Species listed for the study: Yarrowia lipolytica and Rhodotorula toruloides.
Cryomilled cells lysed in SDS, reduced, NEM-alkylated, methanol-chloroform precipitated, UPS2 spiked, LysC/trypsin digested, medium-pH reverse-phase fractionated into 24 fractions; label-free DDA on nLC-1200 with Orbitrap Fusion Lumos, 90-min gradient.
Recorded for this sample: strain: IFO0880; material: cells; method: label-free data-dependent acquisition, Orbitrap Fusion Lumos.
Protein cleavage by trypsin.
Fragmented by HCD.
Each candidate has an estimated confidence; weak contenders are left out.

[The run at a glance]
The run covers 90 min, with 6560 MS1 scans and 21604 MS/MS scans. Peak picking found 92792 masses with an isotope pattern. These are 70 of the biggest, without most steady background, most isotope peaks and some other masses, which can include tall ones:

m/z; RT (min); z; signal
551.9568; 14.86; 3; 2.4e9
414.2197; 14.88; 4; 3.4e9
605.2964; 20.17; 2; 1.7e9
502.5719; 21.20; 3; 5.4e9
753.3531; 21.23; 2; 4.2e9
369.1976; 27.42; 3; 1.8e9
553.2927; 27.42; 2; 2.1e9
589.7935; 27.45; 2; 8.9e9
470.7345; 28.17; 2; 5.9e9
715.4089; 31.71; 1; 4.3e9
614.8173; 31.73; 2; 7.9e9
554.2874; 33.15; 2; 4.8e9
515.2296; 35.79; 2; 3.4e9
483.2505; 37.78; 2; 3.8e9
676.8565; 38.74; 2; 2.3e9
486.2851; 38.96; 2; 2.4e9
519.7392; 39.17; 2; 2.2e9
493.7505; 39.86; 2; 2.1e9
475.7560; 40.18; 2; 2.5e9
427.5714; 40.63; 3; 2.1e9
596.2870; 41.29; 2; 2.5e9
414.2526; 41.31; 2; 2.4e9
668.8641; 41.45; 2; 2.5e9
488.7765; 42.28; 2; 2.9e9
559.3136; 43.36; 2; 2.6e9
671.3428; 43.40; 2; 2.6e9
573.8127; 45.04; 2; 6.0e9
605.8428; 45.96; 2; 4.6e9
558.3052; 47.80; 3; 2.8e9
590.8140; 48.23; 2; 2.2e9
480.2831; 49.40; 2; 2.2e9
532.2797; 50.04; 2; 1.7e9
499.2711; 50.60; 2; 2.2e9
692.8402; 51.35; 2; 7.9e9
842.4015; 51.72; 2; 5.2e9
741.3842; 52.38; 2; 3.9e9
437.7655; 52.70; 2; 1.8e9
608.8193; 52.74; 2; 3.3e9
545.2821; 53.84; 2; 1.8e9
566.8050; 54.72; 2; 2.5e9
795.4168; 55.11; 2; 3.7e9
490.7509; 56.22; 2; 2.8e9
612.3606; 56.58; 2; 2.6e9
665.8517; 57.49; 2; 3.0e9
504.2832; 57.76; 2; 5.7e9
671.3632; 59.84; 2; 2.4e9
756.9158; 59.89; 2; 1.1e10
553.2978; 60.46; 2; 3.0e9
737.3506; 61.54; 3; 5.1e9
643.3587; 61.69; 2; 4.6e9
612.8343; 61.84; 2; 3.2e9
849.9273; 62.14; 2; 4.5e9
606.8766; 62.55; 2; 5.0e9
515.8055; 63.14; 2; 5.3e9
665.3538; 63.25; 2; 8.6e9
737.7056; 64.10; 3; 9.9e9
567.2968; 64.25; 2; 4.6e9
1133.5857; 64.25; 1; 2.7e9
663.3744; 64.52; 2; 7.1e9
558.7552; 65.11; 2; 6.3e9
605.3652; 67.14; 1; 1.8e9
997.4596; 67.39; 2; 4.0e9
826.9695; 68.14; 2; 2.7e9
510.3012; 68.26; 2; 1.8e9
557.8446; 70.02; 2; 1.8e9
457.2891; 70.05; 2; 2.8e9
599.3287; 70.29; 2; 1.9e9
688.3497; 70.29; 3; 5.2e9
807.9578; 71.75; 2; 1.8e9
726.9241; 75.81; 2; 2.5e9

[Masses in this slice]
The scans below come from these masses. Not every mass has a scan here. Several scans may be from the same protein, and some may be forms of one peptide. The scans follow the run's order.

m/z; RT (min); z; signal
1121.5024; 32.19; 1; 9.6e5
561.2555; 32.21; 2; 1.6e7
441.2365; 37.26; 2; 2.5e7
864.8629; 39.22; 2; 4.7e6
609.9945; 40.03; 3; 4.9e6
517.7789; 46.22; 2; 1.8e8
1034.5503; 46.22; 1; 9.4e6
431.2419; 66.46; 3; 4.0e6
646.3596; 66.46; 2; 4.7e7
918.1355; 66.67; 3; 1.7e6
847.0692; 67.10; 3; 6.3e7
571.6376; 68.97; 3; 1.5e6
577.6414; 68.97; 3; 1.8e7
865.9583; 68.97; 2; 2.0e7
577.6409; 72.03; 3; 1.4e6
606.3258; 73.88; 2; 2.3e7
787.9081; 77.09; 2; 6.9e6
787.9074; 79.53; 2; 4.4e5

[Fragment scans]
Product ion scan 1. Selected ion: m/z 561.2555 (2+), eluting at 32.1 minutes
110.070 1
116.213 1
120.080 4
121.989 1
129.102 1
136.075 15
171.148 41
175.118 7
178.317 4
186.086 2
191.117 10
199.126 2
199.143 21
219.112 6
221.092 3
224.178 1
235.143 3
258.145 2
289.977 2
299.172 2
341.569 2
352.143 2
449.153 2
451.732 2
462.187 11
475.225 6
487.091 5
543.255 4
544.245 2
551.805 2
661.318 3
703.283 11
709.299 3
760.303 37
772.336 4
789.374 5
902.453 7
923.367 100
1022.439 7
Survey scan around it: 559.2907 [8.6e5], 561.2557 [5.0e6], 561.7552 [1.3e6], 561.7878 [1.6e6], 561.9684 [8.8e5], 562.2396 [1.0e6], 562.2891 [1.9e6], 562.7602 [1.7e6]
Annotation: y1 175.12 | y4 475.23 | y5 703.28 | y5^2 352.14 | y6 760.30 | y7 923.37 | y7^2 462.19 | y8 1022.44 | b2 199.14 | a2 171.15 | AN internal 186.09 | YG internal 221.09 | Imm-Y 136.08
Putative peptide: VVYGC[Nethylmaleimide]ANDR
Conf.: 0.99
Next best: -

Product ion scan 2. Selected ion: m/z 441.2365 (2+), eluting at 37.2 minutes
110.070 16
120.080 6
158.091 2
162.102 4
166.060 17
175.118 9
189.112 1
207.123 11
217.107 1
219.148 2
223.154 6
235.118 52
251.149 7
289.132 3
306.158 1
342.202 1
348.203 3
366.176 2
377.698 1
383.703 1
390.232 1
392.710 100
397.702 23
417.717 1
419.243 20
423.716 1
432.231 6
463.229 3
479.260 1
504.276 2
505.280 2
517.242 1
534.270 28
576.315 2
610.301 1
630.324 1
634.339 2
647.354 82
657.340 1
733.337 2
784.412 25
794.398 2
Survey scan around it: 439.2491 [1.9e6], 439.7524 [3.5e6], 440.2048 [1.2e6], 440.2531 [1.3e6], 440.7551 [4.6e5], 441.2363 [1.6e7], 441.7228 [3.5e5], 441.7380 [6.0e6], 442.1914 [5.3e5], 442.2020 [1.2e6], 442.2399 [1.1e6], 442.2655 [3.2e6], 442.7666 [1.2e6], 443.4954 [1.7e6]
Annotation: y1 175.12 | y2 306.16 | y3 419.24 | y4 534.27 | y5 647.35 | y6 784.41 | y6^2 392.71 | b2 235.12 | b3 348.20 | b4 463.23 | b5 576.32 | y1-17 158.09 | y2-17 289.13 | y4-17 517.24 | y5-17 630.32 | y6-18^2 383.70 | b2-18 217.11 | a2 207.12 | precursor-18^2 432.23 | HL-28 internal 223.15 | HL internal 251.15 | LDL internal 342.20 | HLD internal 366.18 | HLDL internal 479.26 | Imm-H 110.07
Putative peptide: PHLDLMR
Conf.: 0.99
Next best: -

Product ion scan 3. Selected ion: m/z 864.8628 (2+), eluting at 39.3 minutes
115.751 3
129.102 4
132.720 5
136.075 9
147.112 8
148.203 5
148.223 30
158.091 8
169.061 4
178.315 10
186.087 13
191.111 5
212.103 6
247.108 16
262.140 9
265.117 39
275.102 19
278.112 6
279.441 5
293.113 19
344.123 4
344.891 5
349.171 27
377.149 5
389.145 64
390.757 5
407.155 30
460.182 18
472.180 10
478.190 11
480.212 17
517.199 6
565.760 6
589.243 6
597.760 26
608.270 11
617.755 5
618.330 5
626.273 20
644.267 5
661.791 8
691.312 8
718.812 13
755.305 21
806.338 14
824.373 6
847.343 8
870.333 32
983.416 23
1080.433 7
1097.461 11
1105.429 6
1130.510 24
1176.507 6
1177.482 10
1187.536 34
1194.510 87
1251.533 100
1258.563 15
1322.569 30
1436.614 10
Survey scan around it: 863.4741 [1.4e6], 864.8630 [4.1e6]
Annotation: y1 147.11 | y2 262.14 | y3 349.17 | y4 480.21 | y5 608.27 | y6 755.31 | y7 870.33 | y8 983.42 | y9 1097.46 | y10 1194.51 | y10^2 597.76 | y11 1251.53 | y11^2 626.27 | y12 1322.57 | y12^2 661.79 | y13 1436.61 | y13^2 718.81 | b2 293.11 | b3 407.16 | b4 478.19 | y1-18 129.10 | y6-64 691.31 | y7-64 806.34 | y9-17 1080.43 | y10-64 1130.51 | y10-18 1176.51 | y10-17 1177.48 | y10-64^2 565.76 | y10-17^2 589.24 | y11-64 1187.54 | y11-17^2 617.76 | b2-18 275.10 | b3-18 389.15 | b4-18 460.18 | b5-18 517.20 | a2 265.12 | NA-28 internal 158.09 | NA internal 186.09 | PN internal 212.10 | YN internal 278.11 | Imm-Y 136.08
Putative peptide: EYNAGPNLDM[Oxidation]QMSDK
Conf.: 0.99
Next best: -

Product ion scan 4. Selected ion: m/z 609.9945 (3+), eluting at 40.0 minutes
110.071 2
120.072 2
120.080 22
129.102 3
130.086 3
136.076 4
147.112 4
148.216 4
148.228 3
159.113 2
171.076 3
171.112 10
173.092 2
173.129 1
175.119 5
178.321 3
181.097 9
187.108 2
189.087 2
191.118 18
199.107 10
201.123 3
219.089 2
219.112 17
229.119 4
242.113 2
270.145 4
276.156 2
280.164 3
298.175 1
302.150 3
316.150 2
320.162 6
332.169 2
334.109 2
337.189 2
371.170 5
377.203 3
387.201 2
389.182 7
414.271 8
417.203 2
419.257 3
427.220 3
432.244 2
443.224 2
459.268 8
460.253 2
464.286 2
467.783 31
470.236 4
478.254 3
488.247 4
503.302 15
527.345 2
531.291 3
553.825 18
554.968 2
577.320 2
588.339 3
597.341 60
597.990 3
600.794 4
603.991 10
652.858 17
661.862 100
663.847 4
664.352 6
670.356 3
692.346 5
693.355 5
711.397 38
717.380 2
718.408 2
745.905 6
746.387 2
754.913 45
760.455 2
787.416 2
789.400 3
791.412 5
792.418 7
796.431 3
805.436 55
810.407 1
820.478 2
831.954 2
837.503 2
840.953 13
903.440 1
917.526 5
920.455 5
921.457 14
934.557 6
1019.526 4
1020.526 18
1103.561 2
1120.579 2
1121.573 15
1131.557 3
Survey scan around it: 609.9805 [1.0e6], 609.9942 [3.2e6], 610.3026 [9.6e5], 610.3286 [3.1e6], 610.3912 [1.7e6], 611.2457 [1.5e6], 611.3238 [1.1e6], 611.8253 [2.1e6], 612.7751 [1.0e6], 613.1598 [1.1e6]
Annotation: y1 175.12 | y4 527.35 | y8 837.50 | y8^2 419.26 | y9 934.56 | y9^2 467.78 | y10^2 503.30 | y11^2 553.83 | y12^2 597.34 | y13^2 661.86 | y14^2 711.40 | y15^2 754.91 | y16^2 805.44 | y17^2 840.95 | b2 219.11 | b3 320.16 | y8-17 820.48 | y9-17 917.53 | y9-17^2 459.27 | y12-18^2 588.34 | y13-18^2 652.86 | y15-18^2 745.91 | y16-18^2 796.43 | y17-18^2 831.95 | b3-18 302.15 | b4-18 389.18 | b5-18 488.25 | a2 191.12 | precursor-18^3 603.99 | SV-28 internal 159.11 | TS-18 internal 171.08 | AT internal 173.09 | SV internal 187.11 | TS internal 189.09 | VE-28 internal 201.12 | VE internal 229.12 | TAP internal 270.15 | SVE internal 316.15 | APPA internal 337.19 | Imm-F 120.08
Putative peptide: FATSVESTAPPAAAPVRR
Conf.: 0.99
Next best: -

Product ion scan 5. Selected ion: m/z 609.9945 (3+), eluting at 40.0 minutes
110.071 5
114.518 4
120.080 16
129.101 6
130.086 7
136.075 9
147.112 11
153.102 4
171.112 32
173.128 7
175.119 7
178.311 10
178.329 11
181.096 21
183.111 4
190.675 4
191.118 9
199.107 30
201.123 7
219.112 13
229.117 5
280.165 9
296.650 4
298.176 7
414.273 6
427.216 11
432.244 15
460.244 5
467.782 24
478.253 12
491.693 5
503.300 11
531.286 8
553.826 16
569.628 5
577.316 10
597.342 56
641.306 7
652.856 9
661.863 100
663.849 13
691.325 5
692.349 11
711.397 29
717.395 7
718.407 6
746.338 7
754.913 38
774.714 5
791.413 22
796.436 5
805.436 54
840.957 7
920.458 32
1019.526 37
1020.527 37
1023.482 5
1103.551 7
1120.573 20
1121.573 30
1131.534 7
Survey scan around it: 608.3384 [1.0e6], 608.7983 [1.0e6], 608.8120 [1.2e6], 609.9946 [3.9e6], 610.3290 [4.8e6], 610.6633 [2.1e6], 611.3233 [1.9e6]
The same precursor as scan 4 and at about the same time. Recurring here: that scan's y10^2, y11^2, y12^2, y13^2, y14^2, y15^2, y16^2 and y17^2.
Annotation: y1 175.12 | y9^2 467.78 | y10^2 503.30 | y11^2 553.83 | y12^2 597.34 | y13^2 661.86 | y14^2 711.40 | y15^2 754.91 | y16^2 805.44 | y17^2 840.96 | b2 219.11 | y13-18^2 652.86 | y16-18^2 796.44 | a2 191.12 | VE-28 internal 201.12 | VE internal 229.12 | Imm-F 120.08
Putative peptide: FATSVESTAPPAAAPVRR
Conf.: 0.99
Next best: -

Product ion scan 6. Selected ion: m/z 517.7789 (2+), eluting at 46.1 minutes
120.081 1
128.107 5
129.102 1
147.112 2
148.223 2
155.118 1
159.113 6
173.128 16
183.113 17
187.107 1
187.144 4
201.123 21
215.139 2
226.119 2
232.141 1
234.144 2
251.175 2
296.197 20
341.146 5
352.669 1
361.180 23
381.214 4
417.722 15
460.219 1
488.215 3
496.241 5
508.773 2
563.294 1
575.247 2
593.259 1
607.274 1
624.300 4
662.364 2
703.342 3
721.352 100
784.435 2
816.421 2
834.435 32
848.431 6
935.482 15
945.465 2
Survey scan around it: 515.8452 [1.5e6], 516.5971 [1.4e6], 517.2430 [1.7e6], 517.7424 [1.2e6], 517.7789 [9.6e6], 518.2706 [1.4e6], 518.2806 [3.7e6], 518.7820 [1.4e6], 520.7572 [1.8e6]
Annotation: y1 147.11 | y2 234.14 | y3 381.21 | y4 496.24 | y5 624.30 | y6 721.35 | y6^2 361.18 | y7 834.44 | y7^2 417.72 | y8 935.48 | b2 201.12 | y1-18 129.10 | y5-17 607.27 | y6-18 703.34 | y6-17^2 352.67 | y7-18 816.42 | b2-18 183.11 | b3-18 296.20 | a2 173.13 | precursor-18^2 508.77 | TL-28 internal 187.14 | TL internal 215.14 | PQ internal 226.12 | PQD internal 341.15 | PQDF internal 488.22 | PQDFS internal 575.25 | Imm-F 120.08
Putative peptide: VTLPQDFSK
Conf.: 0.99
Next best: -

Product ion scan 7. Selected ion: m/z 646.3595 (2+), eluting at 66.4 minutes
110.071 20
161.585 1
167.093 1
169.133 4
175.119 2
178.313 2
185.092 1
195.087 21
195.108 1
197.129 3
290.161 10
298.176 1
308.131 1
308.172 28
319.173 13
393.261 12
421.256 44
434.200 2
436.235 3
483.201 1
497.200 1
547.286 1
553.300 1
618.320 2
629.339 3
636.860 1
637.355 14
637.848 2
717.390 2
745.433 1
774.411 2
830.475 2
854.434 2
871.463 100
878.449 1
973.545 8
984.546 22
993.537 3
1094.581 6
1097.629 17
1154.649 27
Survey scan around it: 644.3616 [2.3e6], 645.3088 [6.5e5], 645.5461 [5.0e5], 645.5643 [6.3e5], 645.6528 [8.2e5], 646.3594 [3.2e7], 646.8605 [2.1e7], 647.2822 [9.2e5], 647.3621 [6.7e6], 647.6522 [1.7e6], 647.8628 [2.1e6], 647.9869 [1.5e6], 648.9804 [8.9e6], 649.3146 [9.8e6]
Annotation: y1 175.12 | y3 319.17 | y4 434.20 | y5 547.29 | y7 774.41 | y8 871.46 | y8^2 436.24 | y9 984.55 | y10 1097.63 | y11 1154.65 | b2 195.09 | b3 308.17 | b4 421.26 | b7 745.43 | b9 973.55 | y8-17 854.43 | b3-18 290.16 | a2 167.09 | a4 393.26 | precursor-18^2 637.36 | precursor-17^2 637.85 | PNLLD internal 553.30 | Imm-H 110.07
Putative peptide: HGLIPNLLDSGR
Conf.: 0.99
Next best: -

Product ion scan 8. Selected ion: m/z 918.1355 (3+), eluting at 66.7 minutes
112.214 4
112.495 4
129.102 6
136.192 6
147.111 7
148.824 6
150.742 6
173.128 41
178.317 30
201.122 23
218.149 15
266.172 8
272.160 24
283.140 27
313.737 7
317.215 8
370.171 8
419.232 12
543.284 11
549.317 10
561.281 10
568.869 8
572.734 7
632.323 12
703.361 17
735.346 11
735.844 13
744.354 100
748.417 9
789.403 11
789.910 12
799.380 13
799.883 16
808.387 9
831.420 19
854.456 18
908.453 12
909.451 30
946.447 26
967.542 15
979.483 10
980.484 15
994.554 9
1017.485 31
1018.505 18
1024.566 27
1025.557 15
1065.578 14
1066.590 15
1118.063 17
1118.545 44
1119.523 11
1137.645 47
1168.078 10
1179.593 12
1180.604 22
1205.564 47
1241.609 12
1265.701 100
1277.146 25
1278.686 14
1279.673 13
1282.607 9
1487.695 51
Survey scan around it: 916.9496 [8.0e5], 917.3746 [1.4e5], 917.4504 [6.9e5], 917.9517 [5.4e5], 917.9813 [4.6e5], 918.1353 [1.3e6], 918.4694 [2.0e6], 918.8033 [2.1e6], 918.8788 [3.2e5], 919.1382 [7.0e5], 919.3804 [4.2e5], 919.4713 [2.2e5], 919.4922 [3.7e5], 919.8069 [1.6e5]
Annotation: y1 147.11 | y2 218.15 | y3 317.22 | y5 561.28 | y6 632.32 | y7 703.36 | y8 831.42 | y9 946.45 | y10 1017.49 | y11 1118.55 | y12 1205.56 | y15 1487.70 | y15^2 744.35 | y16^2 808.39 | y20^2 1018.51 | y22^2 1118.06 | b2 201.12 | b3 272.16 | b4 419.23 | b8 854.46 | b9 967.54 | b10 1024.57 | b11 1137.65 | b12 1265.70 | y1-18 129.10 | y5-18 543.28 | y15-18^2 735.35 | y15-17^2 735.84 | y16-18^2 799.38 | y16-17^2 799.88 | a2 173.13 | QPG internal 283.14 | PGQS internal 370.17
Putative peptide: SIAFVAQHLGIQPGQSTADQAADEVAK
Conf.: 0.99
Next best: -

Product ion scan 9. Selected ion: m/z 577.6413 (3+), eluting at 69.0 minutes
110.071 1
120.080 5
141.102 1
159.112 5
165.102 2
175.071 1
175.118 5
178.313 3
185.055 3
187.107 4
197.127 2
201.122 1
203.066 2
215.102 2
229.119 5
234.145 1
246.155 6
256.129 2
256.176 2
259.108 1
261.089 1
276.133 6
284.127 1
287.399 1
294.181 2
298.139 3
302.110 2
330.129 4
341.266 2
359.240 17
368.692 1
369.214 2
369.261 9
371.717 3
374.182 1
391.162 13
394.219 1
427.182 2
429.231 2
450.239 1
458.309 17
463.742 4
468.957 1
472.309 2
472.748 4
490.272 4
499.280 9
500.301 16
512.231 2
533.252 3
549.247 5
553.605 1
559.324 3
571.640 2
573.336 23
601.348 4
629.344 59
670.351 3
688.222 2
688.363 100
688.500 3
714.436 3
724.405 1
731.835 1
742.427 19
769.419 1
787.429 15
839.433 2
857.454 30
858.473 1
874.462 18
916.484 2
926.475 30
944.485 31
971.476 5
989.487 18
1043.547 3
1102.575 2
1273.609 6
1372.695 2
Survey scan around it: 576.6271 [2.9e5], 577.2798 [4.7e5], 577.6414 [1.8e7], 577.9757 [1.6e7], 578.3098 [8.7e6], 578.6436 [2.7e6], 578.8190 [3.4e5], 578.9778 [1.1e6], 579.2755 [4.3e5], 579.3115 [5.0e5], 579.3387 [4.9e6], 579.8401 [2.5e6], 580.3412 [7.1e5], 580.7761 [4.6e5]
Annotation: y1 175.12 | y2 246.16 | y3 359.24 | y4 458.31 | y5 573.34 | y6 688.36 | y7 787.43 | y7^2 394.22 | y8 874.46 | y9 989.49 | y10 1102.58 | b2 256.18 | b3 369.26 | b4 500.30 | b5 629.34 | b6 742.43 | b6^2 371.72 | b7 857.45 | b7^2 429.23 | b8 944.49 | b8^2 472.75 | b9 1043.55 | b11 1273.61 | y6-18 670.35 | y7-18 769.42 | y9-18 971.48 | b2-17^2 120.08 | b8-18 926.48 | b8-18^2 463.74 | a3 341.27 | a4 472.31 | a5 601.35 | a6 714.44 | precursor-18^3 571.64 | SV-28 internal 159.11 | DS-28 internal 175.07 | DS-18 internal 185.06 | SV internal 187.11 | LD-28 internal 201.12 | DS internal 203.07 | VD internal 215.10 | LD internal 229.12 | ME internal 261.09 | VDD internal 330.13
Putative peptide: RVIMELDSVDDVIAR
Conf.: 0.99
Next best: -

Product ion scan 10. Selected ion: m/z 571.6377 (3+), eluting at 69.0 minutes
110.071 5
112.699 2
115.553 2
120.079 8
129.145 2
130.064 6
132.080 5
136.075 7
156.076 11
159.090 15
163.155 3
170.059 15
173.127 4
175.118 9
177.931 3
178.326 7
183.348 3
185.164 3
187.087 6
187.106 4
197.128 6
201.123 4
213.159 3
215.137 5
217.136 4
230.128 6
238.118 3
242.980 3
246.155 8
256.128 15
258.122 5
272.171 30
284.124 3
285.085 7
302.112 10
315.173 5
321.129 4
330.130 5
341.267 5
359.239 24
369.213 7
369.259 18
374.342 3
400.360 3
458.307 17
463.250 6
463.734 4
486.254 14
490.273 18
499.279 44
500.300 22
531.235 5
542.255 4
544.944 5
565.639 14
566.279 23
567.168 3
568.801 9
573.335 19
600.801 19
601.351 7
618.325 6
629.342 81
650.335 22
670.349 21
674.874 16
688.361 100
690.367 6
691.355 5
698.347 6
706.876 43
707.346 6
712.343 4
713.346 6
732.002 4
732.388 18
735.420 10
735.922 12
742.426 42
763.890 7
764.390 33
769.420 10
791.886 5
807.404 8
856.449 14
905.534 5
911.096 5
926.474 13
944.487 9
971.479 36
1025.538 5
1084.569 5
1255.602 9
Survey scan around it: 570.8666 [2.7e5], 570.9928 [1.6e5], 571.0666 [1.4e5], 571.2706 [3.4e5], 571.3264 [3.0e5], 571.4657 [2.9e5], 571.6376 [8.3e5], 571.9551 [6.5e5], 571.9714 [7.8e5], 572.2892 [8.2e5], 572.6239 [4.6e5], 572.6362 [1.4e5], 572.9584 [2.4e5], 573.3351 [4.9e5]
Annotation: y1 175.12 | y2 246.16 | y3 359.24 | y4 458.31 | y5 573.34 | y6 688.36 | y8 856.45 | y9 971.48 | y10 1084.57 | b3 369.26 | b4 500.30 | b5 629.34 | b5^2 315.17 | b6 742.43 | b8 926.47 | b9 1025.54 | b11 1255.60 | y6-18 670.35 | y7-18 769.42 | b2-17^2 120.08 | a3 341.27 | a5 601.35 | precursor-18^3 565.64 | VI-28 internal 185.16 | VI internal 213.16 | DS[Dehydrated]V internal 284.12 | VDD internal 330.13
Putative peptide: RVIMELDS[Dehydrated]VDDVIAR
Conf.: 0.35
Next best: RVIMELDSVD[Dehydrated]DVIAR (0.30); anything else (0.35)
Localization is not certain.

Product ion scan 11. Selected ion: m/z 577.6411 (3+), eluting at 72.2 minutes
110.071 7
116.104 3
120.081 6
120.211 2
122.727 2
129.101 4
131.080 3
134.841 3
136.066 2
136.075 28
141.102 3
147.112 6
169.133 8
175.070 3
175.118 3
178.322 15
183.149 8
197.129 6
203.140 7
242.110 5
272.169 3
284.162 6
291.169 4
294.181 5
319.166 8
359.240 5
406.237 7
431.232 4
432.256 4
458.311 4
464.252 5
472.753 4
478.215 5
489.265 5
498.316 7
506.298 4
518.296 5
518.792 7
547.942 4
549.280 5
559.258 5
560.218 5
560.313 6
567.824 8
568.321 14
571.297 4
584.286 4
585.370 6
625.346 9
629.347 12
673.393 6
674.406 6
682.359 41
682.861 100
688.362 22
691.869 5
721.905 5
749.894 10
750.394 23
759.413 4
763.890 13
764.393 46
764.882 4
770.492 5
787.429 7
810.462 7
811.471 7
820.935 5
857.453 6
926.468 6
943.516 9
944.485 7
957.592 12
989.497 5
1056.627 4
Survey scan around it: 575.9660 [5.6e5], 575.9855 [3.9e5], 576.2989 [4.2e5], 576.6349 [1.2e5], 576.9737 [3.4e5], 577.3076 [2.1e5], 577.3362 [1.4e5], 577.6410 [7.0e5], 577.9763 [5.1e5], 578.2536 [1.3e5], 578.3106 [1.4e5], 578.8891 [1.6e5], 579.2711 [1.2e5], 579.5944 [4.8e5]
The same precursor as scan 9, but 3 min later. Shared peaks include scan 9's b8, b8^2, y1, y3, y4, y6, y7 and y9.
Annotation: y1 175.12 | y3 359.24 | y4 458.31 | y6 688.36 | y7 787.43 | y9 989.50 | b5 629.35 | b7 857.45 | b8 944.49 | b8^2 472.75 | b2-17^2 120.08 | b8-18 926.47
Putative peptide: RVIMELDSVDDVIAR
Conf.: 0.90
Next best: -

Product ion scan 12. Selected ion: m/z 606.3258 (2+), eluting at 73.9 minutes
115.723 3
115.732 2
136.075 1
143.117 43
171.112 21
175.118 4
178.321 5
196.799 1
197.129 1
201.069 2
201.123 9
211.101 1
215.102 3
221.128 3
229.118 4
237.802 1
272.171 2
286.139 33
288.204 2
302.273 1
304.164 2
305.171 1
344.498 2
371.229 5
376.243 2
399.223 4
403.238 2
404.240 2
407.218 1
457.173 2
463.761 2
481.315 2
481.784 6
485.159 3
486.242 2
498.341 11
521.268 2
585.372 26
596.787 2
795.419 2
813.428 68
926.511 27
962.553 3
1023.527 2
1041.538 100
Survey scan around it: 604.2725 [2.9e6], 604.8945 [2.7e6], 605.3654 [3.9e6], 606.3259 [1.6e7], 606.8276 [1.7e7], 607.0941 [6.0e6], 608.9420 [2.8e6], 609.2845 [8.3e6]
Annotation: y1 175.12 | y2 288.20 | y4 498.34 | y5 585.37 | y6 813.43 | y6^2 407.22 | y7 926.51 | y7^2 463.76 | y8 1041.54 | y8^2 521.27 | b2 171.11 | b3 286.14 | b4 399.22 | y4-17 481.32 | y6-18 795.42 | y8-18 1023.53 | a2 143.12 | a4 371.23 | DL-28 internal 201.12 | VD internal 215.10 | DL internal 229.12 | DLC[Nethylmaleimide] internal 457.17
Putative peptide: AVDLC[Nethylmaleimide]SPLIR
Conf.: 0.99
Next best: -

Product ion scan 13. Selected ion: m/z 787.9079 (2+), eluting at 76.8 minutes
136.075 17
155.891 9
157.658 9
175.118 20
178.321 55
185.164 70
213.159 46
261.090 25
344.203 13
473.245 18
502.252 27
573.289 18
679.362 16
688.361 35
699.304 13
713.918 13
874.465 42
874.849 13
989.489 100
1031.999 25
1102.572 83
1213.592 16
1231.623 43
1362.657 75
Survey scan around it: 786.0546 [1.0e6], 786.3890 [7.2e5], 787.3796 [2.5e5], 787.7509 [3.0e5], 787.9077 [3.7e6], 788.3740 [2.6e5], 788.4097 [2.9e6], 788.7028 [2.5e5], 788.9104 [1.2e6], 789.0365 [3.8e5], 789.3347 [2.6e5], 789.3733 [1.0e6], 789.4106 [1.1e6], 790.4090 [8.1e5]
Compared with scan 11, this peptide measures about 156.10 Da lighter. Shared peaks include scan 11's y1, y6 and y9. Shifted by that mass: that scan's b5 to 473.25 (b4 here).
Annotation: y1 175.12 | y6 688.36 | y8 874.47 | y9 989.49 | y10 1102.57 | y11 1231.62 | y12 1362.66 | b2 213.16 | b3 344.20 | b4 473.25 | y11-18 1213.59 | a2 185.16 | ME internal 261.09
Putative peptide: VIMELDSVDDVIAR
Conf.: 0.99
Next best: -

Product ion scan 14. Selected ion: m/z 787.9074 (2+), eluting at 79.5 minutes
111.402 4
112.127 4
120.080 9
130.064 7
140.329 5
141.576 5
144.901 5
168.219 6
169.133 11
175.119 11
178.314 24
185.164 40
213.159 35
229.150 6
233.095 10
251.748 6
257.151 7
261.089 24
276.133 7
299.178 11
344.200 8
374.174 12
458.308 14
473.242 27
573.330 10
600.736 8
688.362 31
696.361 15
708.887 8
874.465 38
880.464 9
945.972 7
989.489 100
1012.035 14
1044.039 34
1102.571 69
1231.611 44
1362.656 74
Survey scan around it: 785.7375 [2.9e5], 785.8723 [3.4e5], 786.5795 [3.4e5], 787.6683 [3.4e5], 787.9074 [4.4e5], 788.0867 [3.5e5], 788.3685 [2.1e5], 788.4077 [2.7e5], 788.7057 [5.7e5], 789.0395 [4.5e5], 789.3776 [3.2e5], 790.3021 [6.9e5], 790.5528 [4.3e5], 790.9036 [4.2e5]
The same precursor as scan 13, but 3 min later. Recurring here: that scan's b4, y1, y6, y8, y9, y10, y11 and y12.
Annotation: y1 175.12 | y4 458.31 | y5 573.33 | y6 688.36 | y8 874.47 | y9 989.49 | y10 1102.57 | y11 1231.61 | y12 1362.66 | b2 213.16 | b3 344.20 | b4 473.24 | a2 185.16 | ME-28 internal 233.10 | ME internal 261.09 | IME internal 374.17
Putative peptide: VIMELDSVDDVIAR
Conf.: 0.99
Next best: -

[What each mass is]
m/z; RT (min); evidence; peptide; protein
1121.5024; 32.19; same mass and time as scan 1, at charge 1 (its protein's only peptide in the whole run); VVYGC[Nethylmaleimide]ANDR; RHTO0S28e00496g1_1 (A0A061BHU1) (rests on one peptide)
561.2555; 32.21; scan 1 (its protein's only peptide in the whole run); VVYGC[Nethylmaleimide]ANDR; RHTO0S28e00496g1_1 (A0A061BHU1) (rests on one peptide)
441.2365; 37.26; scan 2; PHLDLMR; Glycogen debranching enzyme (A0A0K3C9R9)
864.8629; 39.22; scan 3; EYNAGPNLDM[Oxidation]QMSDK; Glycogen debranching enzyme (A0A0K3C9R9)
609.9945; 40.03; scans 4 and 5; FATSVESTAPPAAAPVRR; Large ribosomal subunit protein uL4m (A0A0K3C9C1)
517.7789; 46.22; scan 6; VTLPQDFSK; Glycogen debranching enzyme (A0A0K3C9R9)
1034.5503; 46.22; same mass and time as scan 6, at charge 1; VTLPQDFSK; Glycogen debranching enzyme (A0A0K3C9R9)
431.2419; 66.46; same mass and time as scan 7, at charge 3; HGLIPNLLDSGR; Glycogen debranching enzyme (A0A0K3C9R9)
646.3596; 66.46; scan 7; HGLIPNLLDSGR; Glycogen debranching enzyme (A0A0K3C9R9)
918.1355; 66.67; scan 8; SIAFVAQHLGIQPGQSTADQAADEVAK; Glycogen debranching enzyme (A0A0K3C9R9)
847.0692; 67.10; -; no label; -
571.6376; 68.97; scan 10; RVIMELDS[Dehydrated]VDDVIAR (only a guess); Large ribosomal subunit protein uL4m (A0A0K3C9C1), if the peptide is right
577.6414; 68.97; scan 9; RVIMELDSVDDVIAR; Large ribosomal subunit protein uL4m (A0A0K3C9C1)
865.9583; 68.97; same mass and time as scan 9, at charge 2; RVIMELDSVDDVIAR; Large ribosomal subunit protein uL4m (A0A0K3C9C1)
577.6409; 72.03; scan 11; RVIMELDSVDDVIAR; Large ribosomal subunit protein uL4m (A0A0K3C9C1)
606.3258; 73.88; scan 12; AVDLC[Nethylmaleimide]SPLIR; Glycogen debranching enzyme (A0A0K3C9R9)
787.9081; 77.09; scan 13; VIMELDSVDDVIAR; Large ribosomal subunit protein uL4m (A0A0K3C9C1)
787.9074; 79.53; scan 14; VIMELDSVDDVIAR; Large ribosomal subunit protein uL4m (A0A0K3C9C1)

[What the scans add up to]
- Scans 2, 3, 6, 7, 8 and 12: 6 peptides of Glycogen debranching enzyme (FGENESH: predicted gene_2.643, A0A0K3C9R9). These scans cover residues 113-121, 219-225, 445-471, 1086-1095, 1178-1189 and 1268-1282 of its 1598 residues.
- Scans 4, 5, 9, 11, 13 and 14: 3 peptides of Large ribosomal subunit protein uL4m (FGENESH: predicted gene_2.513, A0A0K3C9C1). These scans cover residues 23-40 and 277-291 of its 342 residues. Scan 10 may belong here too.